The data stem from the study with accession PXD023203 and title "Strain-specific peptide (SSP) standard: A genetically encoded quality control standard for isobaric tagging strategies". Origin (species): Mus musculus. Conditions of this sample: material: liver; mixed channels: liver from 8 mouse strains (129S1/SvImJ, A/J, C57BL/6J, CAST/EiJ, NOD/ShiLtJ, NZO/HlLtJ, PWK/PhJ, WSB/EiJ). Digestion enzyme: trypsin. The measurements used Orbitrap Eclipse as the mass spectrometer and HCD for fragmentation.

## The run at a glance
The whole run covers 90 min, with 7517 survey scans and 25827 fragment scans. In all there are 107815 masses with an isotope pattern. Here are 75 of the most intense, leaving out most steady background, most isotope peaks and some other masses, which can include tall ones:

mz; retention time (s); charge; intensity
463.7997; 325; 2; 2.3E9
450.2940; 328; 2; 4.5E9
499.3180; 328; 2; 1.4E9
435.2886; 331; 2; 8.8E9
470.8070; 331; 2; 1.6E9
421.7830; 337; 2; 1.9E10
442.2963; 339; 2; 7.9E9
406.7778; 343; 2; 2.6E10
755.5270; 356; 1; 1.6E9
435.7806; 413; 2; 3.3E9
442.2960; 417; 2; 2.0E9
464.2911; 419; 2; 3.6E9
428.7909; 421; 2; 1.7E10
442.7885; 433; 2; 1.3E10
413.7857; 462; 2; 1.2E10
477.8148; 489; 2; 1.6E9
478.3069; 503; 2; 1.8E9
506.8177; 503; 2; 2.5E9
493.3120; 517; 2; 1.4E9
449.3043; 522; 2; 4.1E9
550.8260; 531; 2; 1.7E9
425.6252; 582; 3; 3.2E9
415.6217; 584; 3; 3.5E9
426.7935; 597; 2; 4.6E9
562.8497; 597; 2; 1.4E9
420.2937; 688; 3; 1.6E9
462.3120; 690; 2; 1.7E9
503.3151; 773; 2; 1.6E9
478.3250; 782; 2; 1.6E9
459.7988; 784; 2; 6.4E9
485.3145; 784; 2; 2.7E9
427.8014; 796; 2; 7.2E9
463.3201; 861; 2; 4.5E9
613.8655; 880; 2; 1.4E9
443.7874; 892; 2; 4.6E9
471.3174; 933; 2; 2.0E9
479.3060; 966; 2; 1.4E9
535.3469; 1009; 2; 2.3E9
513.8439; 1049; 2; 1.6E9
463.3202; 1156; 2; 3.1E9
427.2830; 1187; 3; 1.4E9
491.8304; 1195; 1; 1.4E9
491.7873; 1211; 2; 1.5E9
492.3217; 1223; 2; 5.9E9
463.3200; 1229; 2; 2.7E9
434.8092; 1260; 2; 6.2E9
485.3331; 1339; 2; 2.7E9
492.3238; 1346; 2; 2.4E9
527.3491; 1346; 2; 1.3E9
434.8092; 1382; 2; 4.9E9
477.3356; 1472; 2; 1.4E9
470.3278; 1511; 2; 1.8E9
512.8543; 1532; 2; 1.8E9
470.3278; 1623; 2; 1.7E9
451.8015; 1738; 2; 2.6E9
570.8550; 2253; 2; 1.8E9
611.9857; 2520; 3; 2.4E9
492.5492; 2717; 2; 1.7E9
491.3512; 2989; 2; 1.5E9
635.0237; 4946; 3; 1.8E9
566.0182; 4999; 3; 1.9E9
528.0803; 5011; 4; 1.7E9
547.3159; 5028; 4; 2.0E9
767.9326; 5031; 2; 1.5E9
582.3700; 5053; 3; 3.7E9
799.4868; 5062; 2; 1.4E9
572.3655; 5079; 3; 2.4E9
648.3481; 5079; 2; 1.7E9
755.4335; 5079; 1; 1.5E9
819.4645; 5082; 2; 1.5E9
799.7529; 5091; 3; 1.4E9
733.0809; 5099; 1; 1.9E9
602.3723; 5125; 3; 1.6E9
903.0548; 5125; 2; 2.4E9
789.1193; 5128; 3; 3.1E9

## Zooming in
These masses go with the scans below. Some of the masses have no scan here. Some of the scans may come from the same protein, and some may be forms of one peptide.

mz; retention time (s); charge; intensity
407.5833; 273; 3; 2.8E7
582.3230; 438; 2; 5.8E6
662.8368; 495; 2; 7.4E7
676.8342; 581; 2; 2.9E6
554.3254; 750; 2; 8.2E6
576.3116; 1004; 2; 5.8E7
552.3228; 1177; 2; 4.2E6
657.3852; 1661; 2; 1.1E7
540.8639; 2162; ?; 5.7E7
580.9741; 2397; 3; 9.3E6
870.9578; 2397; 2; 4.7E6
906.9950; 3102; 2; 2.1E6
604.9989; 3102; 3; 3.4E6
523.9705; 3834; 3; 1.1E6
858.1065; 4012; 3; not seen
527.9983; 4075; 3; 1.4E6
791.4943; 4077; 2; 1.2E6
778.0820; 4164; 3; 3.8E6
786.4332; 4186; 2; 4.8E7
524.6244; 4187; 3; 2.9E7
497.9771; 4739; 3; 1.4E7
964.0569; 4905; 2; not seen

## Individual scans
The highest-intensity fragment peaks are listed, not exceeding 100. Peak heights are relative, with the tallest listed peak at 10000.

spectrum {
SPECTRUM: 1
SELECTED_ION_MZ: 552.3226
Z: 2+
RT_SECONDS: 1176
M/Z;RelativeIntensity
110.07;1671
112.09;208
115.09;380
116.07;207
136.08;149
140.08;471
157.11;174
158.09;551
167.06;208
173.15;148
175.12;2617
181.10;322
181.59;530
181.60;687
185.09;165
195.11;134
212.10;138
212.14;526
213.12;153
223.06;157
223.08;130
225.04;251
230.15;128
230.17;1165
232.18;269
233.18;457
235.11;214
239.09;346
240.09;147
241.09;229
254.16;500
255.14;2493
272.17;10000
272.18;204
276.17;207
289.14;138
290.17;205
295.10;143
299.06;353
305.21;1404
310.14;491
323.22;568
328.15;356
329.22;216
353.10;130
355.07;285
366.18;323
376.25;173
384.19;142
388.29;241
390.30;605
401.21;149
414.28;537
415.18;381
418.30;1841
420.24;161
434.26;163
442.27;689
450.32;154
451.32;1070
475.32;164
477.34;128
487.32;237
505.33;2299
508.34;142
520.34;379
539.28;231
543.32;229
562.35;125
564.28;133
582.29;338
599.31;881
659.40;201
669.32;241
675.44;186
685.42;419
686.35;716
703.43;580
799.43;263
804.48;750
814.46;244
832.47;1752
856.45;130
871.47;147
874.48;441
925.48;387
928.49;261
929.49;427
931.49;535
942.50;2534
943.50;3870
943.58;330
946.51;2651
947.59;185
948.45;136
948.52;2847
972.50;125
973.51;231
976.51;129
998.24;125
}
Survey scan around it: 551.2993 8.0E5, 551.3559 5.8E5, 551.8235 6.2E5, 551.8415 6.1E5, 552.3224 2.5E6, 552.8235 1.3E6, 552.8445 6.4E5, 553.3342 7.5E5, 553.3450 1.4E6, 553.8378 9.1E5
Call: [+304.2071]-LSPTEPR [highly likely]
What each peak is: 112.09 [Imm-R-NH3], 157.11 [y1-H2O], 158.09 [y1-NH3], 175.12 [y1], 185.09 [SP internal], 254.16 [y2-H2O], 255.14 [y2-NH3], 272.17 [y2], 305.21 [whole tag], 310.14 [PTE-H2O internal], 328.15 [PTE internal], 384.19 [y3-NH3], 390.30 [a1], 401.21 [y3], 415.18 [SPTE internal], 418.30 [b1], 477.34 [a2], 487.32 [b2-H2O], 505.33 [b2], 543.32 [parent-H2O^2+], 582.29 [y5-NH3], 599.31 [y5], 669.32 [y6-NH3], 675.44 [a4], 685.42 [b4-H2O], 686.35 [y6], 703.43 [b4], 804.48 [a5], 814.46 [b5-H2O], 832.47 [b5]

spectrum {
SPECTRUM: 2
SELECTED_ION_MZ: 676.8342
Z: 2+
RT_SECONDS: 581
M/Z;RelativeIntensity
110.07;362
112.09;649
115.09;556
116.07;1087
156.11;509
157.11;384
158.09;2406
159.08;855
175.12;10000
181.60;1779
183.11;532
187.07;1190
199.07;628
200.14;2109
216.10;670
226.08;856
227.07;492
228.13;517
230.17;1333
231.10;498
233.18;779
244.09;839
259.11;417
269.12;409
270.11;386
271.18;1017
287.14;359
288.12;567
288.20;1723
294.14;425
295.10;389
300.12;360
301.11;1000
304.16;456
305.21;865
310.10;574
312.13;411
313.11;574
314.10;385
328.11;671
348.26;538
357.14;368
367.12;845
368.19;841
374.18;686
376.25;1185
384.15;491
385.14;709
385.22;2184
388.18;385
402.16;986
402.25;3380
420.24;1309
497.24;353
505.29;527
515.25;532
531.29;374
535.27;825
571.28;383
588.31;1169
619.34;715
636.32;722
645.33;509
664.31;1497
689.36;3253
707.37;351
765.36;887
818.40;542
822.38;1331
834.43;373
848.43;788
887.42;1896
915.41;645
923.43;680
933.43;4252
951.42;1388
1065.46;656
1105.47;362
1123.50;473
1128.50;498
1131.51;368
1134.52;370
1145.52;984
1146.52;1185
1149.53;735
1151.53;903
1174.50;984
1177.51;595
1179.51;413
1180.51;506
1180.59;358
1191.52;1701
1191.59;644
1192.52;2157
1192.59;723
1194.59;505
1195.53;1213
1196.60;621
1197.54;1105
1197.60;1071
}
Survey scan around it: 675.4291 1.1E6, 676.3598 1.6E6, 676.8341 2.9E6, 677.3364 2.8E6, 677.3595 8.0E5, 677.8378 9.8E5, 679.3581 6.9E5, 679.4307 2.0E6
Call: [+304.2071]-DS[+27.9949]ETGENIR [highly likely]
What each peak is: 112.09 [Imm-R-NH3], 157.11 [y1-H2O], 158.09 [y1-NH3], 159.08 [TG internal], 175.12 [y1], 187.07 [GE internal], 200.14 [NI-CO internal], 216.10 [EN-CO internal], 226.08 [EN-H2O internal], 228.13 [NI internal], 231.10 [ET internal], 244.09 [EN internal], 270.11 [ETG-H2O internal], 271.18 [y2-NH3], 288.12 [ETG internal], 288.20 [y2], 301.11 [GEN internal], 305.21 [whole tag], 385.22 [y3-NH3], 402.16 [TGEN internal], 402.25 [y3], 420.24 [b1], 531.29 [y4], 535.27 [b2], 571.28 [y5-NH3], 588.31 [y5], 636.32 [a3], 664.31 [b3], 689.36 [y6], 765.36 [b4], 818.40 [y7], 822.38 [b5], 915.41 [y8-H2O], 923.43 [a6], 933.43 [y8], 951.42 [b6], 1065.46 [b7]

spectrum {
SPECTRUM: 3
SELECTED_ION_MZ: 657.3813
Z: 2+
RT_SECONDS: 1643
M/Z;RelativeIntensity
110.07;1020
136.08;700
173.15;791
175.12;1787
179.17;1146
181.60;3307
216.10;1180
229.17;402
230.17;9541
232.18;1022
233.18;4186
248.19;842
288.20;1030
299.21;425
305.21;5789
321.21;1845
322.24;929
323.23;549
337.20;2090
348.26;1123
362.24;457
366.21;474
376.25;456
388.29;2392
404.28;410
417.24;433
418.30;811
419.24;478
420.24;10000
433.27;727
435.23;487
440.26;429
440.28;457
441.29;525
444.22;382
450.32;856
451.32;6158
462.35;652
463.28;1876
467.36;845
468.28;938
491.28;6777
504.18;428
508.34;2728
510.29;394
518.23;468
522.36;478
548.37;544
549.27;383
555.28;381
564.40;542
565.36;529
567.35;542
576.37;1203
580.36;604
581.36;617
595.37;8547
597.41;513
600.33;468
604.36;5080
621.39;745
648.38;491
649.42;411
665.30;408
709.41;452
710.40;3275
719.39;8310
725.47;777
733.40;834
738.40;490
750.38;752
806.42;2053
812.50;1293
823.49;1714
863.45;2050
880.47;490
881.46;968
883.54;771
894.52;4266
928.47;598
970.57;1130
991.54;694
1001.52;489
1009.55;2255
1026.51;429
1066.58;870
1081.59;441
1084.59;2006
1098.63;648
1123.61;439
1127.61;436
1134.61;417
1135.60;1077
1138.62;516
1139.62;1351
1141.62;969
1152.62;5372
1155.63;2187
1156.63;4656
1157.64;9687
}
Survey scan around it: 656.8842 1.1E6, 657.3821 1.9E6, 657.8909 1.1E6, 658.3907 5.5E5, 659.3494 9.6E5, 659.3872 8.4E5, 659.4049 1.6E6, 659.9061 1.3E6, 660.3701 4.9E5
Call: [+304.2071]-DALDSGK[+304.2071] [almost certain]
What each peak is: 305.21 [whole tag], 420.24 [b1], 451.32 [y1], 463.28 [a2], 491.28 [b2], 508.34 [y2], 576.37 [a3], 595.37 [y3], 604.36 [b3], 648.38 [parent-H2O^2+], 710.40 [y4], 719.39 [b4], 806.42 [b5], 823.49 [y5], 863.45 [b6], 894.52 [y6]

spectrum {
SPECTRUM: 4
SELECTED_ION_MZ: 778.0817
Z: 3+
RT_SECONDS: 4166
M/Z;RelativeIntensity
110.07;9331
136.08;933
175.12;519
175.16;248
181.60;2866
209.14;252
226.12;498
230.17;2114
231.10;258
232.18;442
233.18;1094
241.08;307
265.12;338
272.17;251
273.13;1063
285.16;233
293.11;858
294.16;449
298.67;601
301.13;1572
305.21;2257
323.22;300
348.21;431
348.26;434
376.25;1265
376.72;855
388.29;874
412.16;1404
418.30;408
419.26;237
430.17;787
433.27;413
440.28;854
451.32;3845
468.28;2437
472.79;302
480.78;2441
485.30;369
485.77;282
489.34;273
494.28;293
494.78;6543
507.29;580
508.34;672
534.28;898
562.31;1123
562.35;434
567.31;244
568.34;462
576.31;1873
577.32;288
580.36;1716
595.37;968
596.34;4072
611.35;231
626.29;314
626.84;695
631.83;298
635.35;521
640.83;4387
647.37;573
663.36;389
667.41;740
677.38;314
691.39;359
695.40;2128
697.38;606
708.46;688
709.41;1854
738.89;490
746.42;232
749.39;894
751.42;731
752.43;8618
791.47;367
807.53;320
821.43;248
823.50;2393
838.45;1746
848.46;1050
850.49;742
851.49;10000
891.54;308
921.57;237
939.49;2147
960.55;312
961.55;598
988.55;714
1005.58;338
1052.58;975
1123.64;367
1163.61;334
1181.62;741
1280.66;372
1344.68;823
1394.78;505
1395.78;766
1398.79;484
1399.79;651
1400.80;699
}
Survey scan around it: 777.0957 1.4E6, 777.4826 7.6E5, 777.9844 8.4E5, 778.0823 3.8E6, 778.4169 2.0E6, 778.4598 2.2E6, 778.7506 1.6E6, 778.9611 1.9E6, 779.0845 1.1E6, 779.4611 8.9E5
Call: [+304.2071]-YQVGVHYELTEEEK[+304.2071] [almost certain]
What each peak is: 110.07 [Imm-H], 136.08 [Imm-Y], 231.10 [TE internal], 265.12 [YE-CO internal], 273.13 [HY-CO internal], 285.16 [QVG internal], 293.11 [YE internal], 294.16 [GVH internal], 301.13 [HY internal], 305.21 [whole tag], 412.16 [HYE-H2O internal], 430.17 [HYE internal], 440.28 [a1], 451.32 [y1], 468.28 [b1], 485.77 [b6-H2O^2+], 494.78 [b6^2+], 562.35 [y2-H2O], 567.31 [b7-H2O^2+], 568.34 [a2], 576.31 [b7^2+], 580.36 [y2], 596.34 [b2], 631.83 [b8-H2O^2+], 640.83 [b8^2+], 667.41 [a3], 691.39 [y3-H2O], 695.40 [b3], 697.38 [b9^2+], 709.41 [y3], 738.89 [b10-H2O^2+], 752.43 [b4], 823.50 [a5], 838.45 [y4], 851.49 [b5], 939.49 [y5], 960.55 [a6], 988.55 [b6], 1052.58 [y6], 1163.61 [y7-H2O], 1181.62 [y7], 1280.66 [b8], 1344.68 [y8]

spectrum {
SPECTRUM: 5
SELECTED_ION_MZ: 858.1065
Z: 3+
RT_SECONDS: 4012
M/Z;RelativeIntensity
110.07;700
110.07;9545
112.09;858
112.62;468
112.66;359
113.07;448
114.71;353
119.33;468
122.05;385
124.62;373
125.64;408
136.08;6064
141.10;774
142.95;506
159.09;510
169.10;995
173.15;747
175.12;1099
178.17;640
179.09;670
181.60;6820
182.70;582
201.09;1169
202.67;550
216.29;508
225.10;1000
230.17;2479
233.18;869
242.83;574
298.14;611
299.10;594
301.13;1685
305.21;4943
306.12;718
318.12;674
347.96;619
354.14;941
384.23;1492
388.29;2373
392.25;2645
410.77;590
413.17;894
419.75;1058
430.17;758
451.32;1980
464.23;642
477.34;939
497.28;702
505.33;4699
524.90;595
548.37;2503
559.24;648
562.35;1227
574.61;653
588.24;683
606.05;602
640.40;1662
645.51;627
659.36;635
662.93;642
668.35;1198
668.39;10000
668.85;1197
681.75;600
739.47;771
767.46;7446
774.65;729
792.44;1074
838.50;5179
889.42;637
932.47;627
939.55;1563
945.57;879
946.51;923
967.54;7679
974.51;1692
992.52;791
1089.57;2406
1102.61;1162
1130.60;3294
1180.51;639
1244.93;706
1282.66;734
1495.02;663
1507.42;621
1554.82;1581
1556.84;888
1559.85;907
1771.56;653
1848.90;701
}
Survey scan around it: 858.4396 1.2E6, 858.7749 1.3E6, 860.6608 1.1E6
Call: [+304.2071]-SLYVAEYHSEPAEDEK[+304.2071]P [almost certain]
What each peak is: 110.07 [Imm-H], 136.08 [Imm-Y], 141.10 [PA-CO internal], 169.10 [PA internal], 201.09 [AE internal], 225.10 [HS internal], 298.14 [EPA internal], 301.13 [YH internal], 305.21 [whole tag], 354.14 [HSE internal], 392.25 [b1], 413.17 [PAED internal], 430.17 [EYH internal], 477.34 [a2], 505.33 [b2], 548.37 [y2], 562.35 [EK[+304.2071] internal], 640.40 [a3], 668.39 [b3], 668.85 [b9-H2O^2+], 739.47 [a4], 767.46 [b4], 792.44 [y4], 838.50 [b5], 939.55 [a6], 967.54 [b6], 974.51 [y6-H2O], 992.52 [y6], 1089.57 [y7], 1102.61 [a7], 1130.60 [b7]

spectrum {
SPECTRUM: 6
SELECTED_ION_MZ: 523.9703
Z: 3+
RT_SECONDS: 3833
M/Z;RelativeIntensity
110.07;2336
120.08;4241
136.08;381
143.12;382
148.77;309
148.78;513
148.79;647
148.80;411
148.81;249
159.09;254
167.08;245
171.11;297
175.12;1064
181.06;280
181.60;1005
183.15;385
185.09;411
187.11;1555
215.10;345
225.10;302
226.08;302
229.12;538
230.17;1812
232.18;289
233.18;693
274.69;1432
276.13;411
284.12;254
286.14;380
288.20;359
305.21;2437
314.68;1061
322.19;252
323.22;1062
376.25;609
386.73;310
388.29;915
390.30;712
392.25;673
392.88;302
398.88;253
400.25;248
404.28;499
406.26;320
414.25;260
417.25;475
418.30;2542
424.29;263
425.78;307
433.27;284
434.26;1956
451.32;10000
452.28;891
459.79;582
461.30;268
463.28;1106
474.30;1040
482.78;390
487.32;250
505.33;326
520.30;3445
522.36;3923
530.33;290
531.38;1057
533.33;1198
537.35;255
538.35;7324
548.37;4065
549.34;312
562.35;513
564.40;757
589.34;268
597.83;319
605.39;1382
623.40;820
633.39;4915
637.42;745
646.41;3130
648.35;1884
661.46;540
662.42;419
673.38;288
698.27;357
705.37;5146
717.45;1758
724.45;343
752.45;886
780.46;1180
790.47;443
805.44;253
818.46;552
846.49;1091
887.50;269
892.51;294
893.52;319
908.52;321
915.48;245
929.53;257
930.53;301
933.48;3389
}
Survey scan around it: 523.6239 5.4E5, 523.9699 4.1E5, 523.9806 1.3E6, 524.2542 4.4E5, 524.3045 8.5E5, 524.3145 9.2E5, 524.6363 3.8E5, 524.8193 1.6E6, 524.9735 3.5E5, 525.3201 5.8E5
Call: [+304.2071]-EVDGLDVSK[+304.2071] [almost certain]
What each peak is: 286.14 [DGL internal], 305.21 [whole tag], 406.26 [a1], 433.27 [y5^2+], 434.26 [b1], 451.32 [y1], 505.33 [a2], 533.33 [b2], 538.35 [y2], 637.42 [y3], 648.35 [b3], 705.37 [b4], 752.45 [y4], 790.47 [a5], 818.46 [b5], 915.48 [b6-H2O], 933.48 [b6]

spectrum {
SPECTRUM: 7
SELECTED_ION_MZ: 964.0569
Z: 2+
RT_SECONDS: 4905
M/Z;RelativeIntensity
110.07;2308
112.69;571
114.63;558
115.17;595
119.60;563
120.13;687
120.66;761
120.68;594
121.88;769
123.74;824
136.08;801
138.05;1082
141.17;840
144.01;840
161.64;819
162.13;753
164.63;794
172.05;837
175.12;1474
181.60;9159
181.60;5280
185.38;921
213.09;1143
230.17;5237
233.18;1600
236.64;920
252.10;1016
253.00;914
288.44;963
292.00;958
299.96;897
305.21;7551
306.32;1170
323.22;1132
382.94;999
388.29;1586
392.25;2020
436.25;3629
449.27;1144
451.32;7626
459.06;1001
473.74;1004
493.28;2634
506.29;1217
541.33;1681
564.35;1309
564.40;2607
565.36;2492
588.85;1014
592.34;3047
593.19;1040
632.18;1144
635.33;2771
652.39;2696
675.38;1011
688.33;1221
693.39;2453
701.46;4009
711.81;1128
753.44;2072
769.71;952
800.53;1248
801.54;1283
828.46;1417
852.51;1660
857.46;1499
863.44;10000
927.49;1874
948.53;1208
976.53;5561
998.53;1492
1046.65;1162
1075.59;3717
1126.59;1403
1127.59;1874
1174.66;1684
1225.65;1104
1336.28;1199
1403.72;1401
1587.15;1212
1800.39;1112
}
Call: [+304.2071]-SGGELDIVVTSNK[+304.2071] [almost certain]
What each peak is: 305.21 [whole tag], 392.25 [b1], 449.27 [b2], 451.32 [y1], 506.29 [b3], 565.36 [y2], 635.33 [b4], 652.39 [y3], 753.44 [y4], 852.51 [y5], 863.44 [b6], 948.53 [a7], 976.53 [b7], 1046.65 [y7-H2O], 1075.59 [b8], 1174.66 [b9]

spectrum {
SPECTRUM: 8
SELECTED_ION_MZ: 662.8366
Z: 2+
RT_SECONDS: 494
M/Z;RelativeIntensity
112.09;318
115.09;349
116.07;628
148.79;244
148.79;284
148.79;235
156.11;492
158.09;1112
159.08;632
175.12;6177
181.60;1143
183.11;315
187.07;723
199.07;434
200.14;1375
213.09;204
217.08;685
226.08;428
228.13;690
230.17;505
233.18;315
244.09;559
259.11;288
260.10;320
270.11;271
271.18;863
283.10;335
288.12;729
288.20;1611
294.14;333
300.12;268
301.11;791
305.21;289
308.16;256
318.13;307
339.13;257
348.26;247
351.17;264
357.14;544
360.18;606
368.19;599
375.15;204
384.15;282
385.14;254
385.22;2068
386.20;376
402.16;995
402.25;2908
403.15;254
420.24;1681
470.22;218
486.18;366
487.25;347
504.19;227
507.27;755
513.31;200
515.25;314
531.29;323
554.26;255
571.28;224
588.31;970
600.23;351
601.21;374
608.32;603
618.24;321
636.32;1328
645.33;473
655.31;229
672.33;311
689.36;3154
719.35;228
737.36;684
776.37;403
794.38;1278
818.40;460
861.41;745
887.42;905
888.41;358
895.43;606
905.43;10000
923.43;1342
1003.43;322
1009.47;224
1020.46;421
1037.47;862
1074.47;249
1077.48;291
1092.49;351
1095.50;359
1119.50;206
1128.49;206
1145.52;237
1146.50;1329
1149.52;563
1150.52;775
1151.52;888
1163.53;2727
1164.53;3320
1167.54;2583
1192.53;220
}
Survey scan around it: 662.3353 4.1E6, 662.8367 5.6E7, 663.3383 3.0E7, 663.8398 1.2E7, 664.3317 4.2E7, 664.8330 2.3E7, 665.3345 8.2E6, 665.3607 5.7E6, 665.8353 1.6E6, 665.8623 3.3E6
Compared with scan 2, the neutral mass is about 28.00 Da lighter. Recurring here: that scan's b1, y1, y2, y3, y4, y5, y6 and y7. Moved by the same mass: scan 2's b2 to 507.27, b3 to 636.32, b4 to 737.36, b5 to 794.38, b6 to 923.43.
Call: [+304.2071]-DSETGENIR [almost certain]
What each peak is: 112.09 [Imm-R-NH3], 158.09 [y1-NH3], 159.08 [TG internal], 175.12 [y1], 187.07 [GE internal], 199.07 [SE-H2O internal], 200.14 [NI-CO internal], 217.08 [SE internal], 226.08 [EN-H2O internal], 228.13 [NI internal], 244.09 [EN internal], 270.11 [ETG-H2O internal], 271.18 [y2-NH3], 283.10 [GEN-H2O internal], 288.12 [ETG internal], 288.20 [y2], 300.12 [SET-H2O internal], 301.11 [GEN internal], 305.21 [whole tag], 318.13 [SET internal], 375.15 [SETG internal], 385.22 [y3-NH3], 402.16 [TGEN internal], 402.25 [y3], 420.24 [b1], 507.27 [b2], 531.29 [y4], 571.28 [y5-NH3], 588.31 [y5], 608.32 [a3], 636.32 [b3], 672.33 [y6-NH3], 689.36 [y6], 719.35 [b4-H2O], 737.36 [b4], 776.37 [b5-H2O], 794.38 [b5], 818.40 [y7], 887.42 [y8-H2O], 888.41 [y8-NH3], 895.43 [a6], 905.43 [y8], 923.43 [b6], 1009.47 [a7], 1037.47 [b7]

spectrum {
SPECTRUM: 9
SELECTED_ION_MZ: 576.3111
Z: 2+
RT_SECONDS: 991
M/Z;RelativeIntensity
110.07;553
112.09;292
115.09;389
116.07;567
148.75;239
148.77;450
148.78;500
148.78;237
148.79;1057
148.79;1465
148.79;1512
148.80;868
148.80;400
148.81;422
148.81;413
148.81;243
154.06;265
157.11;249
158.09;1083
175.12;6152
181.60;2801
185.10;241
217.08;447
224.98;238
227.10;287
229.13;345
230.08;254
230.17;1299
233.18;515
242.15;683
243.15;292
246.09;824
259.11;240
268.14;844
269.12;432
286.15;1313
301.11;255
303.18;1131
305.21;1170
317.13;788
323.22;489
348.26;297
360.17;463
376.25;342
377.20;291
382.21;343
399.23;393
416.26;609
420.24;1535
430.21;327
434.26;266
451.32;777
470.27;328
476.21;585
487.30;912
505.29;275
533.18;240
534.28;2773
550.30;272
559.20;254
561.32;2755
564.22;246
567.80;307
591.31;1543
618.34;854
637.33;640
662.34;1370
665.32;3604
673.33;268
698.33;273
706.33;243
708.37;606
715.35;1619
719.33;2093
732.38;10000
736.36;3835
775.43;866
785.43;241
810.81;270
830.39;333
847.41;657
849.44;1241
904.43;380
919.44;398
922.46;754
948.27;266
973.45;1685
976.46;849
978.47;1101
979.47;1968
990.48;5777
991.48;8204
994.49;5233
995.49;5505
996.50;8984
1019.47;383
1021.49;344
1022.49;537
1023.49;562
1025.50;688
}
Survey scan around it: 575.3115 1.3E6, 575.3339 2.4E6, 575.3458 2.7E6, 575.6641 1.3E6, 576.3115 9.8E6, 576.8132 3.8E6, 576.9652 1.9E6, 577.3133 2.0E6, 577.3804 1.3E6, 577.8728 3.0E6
Call: [+304.2071]-DNMALQR [almost certain]
What each peak is: 112.09 [Imm-R-NH3], 157.11 [y1-H2O], 158.09 [y1-NH3], 175.12 [y1], 286.15 [y2-NH3], 303.18 [y2], 305.21 [whole tag], 317.13 [NMA internal], 399.23 [y3-NH3], 416.26 [y3], 420.24 [b1], 430.21 [NMAL internal], 470.27 [y4-NH3], 487.30 [y4], 534.28 [b2], 567.80 [parent-NH3^2+], 618.34 [y5], 637.33 [a3], 665.32 [b3], 708.37 [a4], 715.35 [y6-NH3], 719.33 [b4-NH3], 732.38 [y6], 736.36 [b4], 849.44 [b5]

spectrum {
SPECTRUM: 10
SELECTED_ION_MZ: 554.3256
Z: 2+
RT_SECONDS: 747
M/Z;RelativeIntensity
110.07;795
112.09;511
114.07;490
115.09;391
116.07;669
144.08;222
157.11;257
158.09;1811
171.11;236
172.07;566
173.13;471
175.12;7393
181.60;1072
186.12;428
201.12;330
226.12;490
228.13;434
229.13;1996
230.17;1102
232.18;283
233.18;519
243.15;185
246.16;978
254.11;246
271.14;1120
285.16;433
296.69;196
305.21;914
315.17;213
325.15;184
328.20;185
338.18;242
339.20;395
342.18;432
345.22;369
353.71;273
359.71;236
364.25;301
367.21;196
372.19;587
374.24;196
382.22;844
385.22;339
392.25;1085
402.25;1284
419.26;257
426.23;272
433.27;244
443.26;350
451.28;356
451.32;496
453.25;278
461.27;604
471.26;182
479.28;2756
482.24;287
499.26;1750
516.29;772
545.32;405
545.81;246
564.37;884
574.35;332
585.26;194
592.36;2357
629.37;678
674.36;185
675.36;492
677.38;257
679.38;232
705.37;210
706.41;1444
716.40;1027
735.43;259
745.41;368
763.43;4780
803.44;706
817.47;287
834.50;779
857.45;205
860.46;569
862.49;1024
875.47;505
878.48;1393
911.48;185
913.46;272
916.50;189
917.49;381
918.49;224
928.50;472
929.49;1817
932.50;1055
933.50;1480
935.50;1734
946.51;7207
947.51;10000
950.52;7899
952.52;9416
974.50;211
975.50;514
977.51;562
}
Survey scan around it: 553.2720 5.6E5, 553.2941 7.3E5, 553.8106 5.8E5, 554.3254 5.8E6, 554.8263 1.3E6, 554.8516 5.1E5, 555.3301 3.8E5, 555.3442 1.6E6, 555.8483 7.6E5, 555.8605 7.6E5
Call: [+304.2071]-SSINGVAR [almost certain]
What each peak is: 112.09 [Imm-R-NH3], 157.11 [y1-H2O], 158.09 [y1-NH3], 175.12 [y1], 228.13 [GVA internal], 229.13 [y2-NH3], 246.16 [y2], 271.14 [NGV internal], 285.16 [ING internal], 305.21 [whole tag], 315.17 [SIN internal], 328.20 [y3-NH3], 342.18 [NGVA internal], 345.22 [y3], 364.25 [a1], 372.19 [SING internal], 385.22 [y4-NH3], 392.25 [b1], 402.25 [y4], 451.28 [a2], 461.27 [b2-H2O], 479.28 [b2], 499.26 [y5-NH3], 516.29 [y5], 545.32 [parent-H2O^2+], 545.81 [parent-NH3^2+], 564.37 [a3], 574.35 [b3-H2O], 592.36 [b3], 629.37 [y6], 706.41 [b4], 716.40 [y7], 735.43 [a5], 745.41 [b5-H2O], 763.43 [b5], 834.50 [a6], 862.49 [b6], 916.50 [b7-NH3]

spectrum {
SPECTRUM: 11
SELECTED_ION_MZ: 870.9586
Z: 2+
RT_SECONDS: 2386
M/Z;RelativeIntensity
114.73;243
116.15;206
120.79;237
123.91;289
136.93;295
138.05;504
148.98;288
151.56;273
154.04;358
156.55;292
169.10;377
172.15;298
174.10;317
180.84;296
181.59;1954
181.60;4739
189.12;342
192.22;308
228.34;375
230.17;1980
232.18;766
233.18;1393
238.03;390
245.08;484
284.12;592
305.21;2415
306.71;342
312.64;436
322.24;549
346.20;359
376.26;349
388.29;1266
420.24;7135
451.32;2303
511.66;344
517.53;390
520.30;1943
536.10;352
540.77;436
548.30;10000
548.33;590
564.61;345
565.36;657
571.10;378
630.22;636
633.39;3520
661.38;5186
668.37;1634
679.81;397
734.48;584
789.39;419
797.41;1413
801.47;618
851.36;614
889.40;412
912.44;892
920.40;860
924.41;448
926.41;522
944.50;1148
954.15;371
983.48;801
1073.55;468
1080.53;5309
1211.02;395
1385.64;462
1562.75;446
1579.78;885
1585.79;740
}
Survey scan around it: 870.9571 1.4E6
Call: [+304.2071]-DQLPADECNK[+304.2071] [almost certain]
What each peak is: 169.10 [PA internal], 245.08 [DE internal], 284.12 [PAD internal], 305.21 [whole tag], 420.24 [b1], 451.32 [y1], 520.30 [a2], 540.77 [y7^2+], 548.30 [b2], 548.33 [y2-NH3], 565.36 [y2], 630.22 [PADECN internal], 633.39 [a3], 661.38 [b3], 668.37 [y3], 797.41 [y4], 912.44 [y5], 944.50 [b6], 983.48 [y6], 1073.55 [b7], 1080.53 [y7]

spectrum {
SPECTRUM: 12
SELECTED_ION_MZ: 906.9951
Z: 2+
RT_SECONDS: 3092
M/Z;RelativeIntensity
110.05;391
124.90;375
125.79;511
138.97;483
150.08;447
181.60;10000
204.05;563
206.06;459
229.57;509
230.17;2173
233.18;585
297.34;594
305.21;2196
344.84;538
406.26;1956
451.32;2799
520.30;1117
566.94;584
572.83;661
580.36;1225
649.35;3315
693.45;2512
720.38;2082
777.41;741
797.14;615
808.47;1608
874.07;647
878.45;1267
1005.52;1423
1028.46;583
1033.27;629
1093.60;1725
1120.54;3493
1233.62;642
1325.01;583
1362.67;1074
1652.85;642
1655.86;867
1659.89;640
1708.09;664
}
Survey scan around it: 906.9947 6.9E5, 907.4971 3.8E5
Call: [+304.2071]-TNEAGEVDLEK[+304.2071] [almost certain]
What each peak is: 305.21 [whole tag], 406.26 [b1], 451.32 [y1], 520.30 [b2], 580.36 [y2], 649.35 [b3], 693.45 [y3], 720.38 [b4], 777.41 [b5], 808.47 [y4], 1005.52 [b7], 1093.60 [y7], 1120.54 [b8], 1233.62 [b9], 1362.67 [b10]

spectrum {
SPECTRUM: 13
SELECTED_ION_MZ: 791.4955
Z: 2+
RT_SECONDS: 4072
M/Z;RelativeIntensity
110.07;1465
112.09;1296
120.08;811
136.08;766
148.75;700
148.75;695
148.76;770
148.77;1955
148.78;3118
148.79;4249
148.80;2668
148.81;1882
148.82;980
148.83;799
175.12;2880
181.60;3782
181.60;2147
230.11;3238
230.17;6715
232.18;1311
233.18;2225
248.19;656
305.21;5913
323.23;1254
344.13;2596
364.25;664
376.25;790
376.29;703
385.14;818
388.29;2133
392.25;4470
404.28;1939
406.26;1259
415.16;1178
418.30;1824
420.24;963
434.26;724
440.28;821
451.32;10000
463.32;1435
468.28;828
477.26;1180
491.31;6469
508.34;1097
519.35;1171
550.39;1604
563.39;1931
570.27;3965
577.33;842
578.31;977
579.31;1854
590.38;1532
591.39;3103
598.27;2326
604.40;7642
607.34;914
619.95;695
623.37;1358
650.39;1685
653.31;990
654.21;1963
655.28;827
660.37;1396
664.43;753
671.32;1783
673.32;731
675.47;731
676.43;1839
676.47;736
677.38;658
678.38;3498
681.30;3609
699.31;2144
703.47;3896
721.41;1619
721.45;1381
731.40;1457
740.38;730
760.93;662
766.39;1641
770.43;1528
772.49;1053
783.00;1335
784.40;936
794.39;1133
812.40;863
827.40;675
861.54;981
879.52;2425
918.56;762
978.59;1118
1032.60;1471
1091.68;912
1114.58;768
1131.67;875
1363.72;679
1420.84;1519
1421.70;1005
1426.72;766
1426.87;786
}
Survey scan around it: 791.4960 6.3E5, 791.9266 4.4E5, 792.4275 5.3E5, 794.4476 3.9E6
Call: [+304.2071]-SVLVSAGNVK[+304.2071] [almost certain]
What each peak is: 305.21 [whole tag], 364.25 [a1], 392.25 [b1], 451.32 [y1], 463.32 [a2], 491.31 [b2], 550.39 [y2], 604.40 [b3], 664.43 [y3], 675.47 [a4], 703.47 [b4], 721.45 [y4], 772.49 [b5-H2O], 861.54 [b6], 879.52 [y6], 918.56 [b7], 978.59 [y7], 1032.60 [b8], 1091.68 [y8], 1131.67 [b9]

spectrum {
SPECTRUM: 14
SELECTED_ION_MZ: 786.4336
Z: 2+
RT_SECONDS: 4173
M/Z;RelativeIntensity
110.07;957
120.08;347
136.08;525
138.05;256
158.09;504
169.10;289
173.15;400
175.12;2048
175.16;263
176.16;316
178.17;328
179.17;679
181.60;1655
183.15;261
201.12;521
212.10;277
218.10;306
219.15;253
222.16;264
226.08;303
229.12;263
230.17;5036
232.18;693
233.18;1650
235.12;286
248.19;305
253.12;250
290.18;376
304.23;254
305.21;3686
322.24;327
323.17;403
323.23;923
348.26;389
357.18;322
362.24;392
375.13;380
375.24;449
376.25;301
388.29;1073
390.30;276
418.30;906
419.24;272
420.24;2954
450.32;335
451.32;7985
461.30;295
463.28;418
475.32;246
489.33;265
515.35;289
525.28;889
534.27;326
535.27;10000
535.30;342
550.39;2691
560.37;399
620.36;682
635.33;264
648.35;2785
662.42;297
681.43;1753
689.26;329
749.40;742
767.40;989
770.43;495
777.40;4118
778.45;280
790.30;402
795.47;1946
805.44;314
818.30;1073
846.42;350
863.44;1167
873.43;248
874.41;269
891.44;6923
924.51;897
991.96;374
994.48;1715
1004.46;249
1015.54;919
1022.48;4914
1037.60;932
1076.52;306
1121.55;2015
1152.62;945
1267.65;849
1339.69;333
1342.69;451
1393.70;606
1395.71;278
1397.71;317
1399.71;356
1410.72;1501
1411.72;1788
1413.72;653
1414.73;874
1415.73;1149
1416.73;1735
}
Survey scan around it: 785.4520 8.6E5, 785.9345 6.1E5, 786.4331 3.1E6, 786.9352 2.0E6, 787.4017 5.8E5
Call: [+304.2071]-DDIENMVK[+304.2071] [almost certain]
What each peak is: 201.12 [DI-CO internal], 229.12 [DI internal], 305.21 [whole tag], 357.18 [IEN internal], 375.13 [ENM internal], 420.24 [b1], 451.32 [y1], 535.27 [b2], 550.39 [y2], 620.36 [a3], 648.35 [b3], 681.43 [y3], 749.40 [a4], 777.40 [b4], 778.45 [y4-NH3], 795.47 [y4], 863.44 [a5], 873.43 [b5-H2O], 874.41 [b5-NH3], 891.44 [b5], 924.51 [y5], 994.48 [a6], 1004.46 [b6-H2O], 1022.48 [b6], 1037.60 [y6], 1121.55 [b7], 1152.62 [y7]

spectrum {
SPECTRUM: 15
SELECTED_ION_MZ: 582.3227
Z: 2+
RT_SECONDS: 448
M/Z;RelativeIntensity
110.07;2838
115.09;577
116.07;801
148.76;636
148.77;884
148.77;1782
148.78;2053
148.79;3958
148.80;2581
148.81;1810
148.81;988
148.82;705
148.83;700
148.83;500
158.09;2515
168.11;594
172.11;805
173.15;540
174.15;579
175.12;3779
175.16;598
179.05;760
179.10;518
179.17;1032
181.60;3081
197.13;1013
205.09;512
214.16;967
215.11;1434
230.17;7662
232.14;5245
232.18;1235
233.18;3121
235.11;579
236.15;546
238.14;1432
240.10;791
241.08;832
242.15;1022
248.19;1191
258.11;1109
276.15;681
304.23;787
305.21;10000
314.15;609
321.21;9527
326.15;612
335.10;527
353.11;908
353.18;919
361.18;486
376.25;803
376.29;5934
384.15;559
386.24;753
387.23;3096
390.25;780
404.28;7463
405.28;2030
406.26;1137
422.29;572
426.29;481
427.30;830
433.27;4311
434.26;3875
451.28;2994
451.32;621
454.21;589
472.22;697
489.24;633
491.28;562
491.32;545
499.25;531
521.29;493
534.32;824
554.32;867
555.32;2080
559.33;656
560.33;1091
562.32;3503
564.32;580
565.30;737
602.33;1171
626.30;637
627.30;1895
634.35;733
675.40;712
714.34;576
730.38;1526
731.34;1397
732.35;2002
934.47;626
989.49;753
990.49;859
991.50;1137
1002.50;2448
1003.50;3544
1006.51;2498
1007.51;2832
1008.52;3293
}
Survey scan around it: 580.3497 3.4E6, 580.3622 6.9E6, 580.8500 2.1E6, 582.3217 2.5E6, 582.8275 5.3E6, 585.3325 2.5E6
Call: [+304.2071]-EQIQEGR [highly likely]
What each peak is: 158.09 [y1-NH3], 175.12 [y1], 215.11 [y2-NH3], 232.14 [y2], 305.21 [whole tag], 361.18 [y3], 406.26 [a1], 434.26 [b1], 472.22 [y4-NH3], 489.24 [y4], 534.32 [a2], 562.32 [b2], 602.33 [y5], 675.40 [b3], 730.38 [y6]

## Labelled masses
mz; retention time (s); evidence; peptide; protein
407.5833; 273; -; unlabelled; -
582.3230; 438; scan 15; [+304.2071]-EQIQEGR; Acnat1 (or a close relative)
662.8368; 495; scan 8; [+304.2071]-DSETGENIR; Hspa9
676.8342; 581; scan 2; [+304.2071]-DS[+27.9949]ETGENIR; Hspa9
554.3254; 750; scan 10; [+304.2071]-SSINGVAR; Mccc1
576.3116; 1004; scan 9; [+304.2071]-DNMALQR; Hspa9
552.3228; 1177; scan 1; [+304.2071]-LSPTEPR; Scamp3
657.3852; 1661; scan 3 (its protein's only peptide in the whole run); [+304.2071]-DALDSGK[+304.2071]; Tat (rests on one peptide)
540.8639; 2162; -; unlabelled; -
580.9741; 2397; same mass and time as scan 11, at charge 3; [+304.2071]-DQLPADECNK[+304.2071]; Hspa9
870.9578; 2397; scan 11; [+304.2071]-DQLPADECNK[+304.2071]; Hspa9
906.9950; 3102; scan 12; [+304.2071]-TNEAGEVDLEK[+304.2071]; Acnat1 (or a close relative)
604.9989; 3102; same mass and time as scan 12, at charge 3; [+304.2071]-TNEAGEVDLEK[+304.2071]; Acnat1 (or a close relative)
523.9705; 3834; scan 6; [+304.2071]-EVDGLDVSK[+304.2071]; Dync1h1
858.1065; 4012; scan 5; [+304.2071]-SLYVAEYHSEPAEDEK[+304.2071]P; Ddx6
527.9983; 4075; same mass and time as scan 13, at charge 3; [+304.2071]-SVLVSAGNVK[+304.2071]; Dync1h1
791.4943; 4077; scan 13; [+304.2071]-SVLVSAGNVK[+304.2071]; Dync1h1
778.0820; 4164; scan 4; [+304.2071]-YQVGVHYELTEEEK[+304.2071]; Dync1h1
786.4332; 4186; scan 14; [+304.2071]-DDIENMVK[+304.2071]; Hspa9
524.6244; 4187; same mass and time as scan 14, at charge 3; [+304.2071]-DDIENMVK[+304.2071]; Hspa9
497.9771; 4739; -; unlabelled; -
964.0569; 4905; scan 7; [+304.2071]-SGGELDIVVTSNK[+304.2071]; Prrc1

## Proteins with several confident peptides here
- Scans 2, 8, 9, 11 and 14: 4 peptides of Stress-70 protein, mitochondrial (Hspa9, P38647). These scans cover residues 301-307, 556-563, 601-610 and 626-634 of its 679 residues.
- Scans 4, 6 and 13: 3 peptides of Cytoplasmic dynein 1 heavy chain 1 (Dync1h1, Q9JHU4). These scans cover residues 530-538, 1002-1015 and 2093-2102 of its 4644 residues.
- Scans 12 and 15: 2 peptides of Acyl-coenzyme A amino acid N-acyltransferase 1 (Acnat1, A2AKK5). These scans cover residues 53-63 and 140-146 of its 416 residues. Each could also come from a close relative.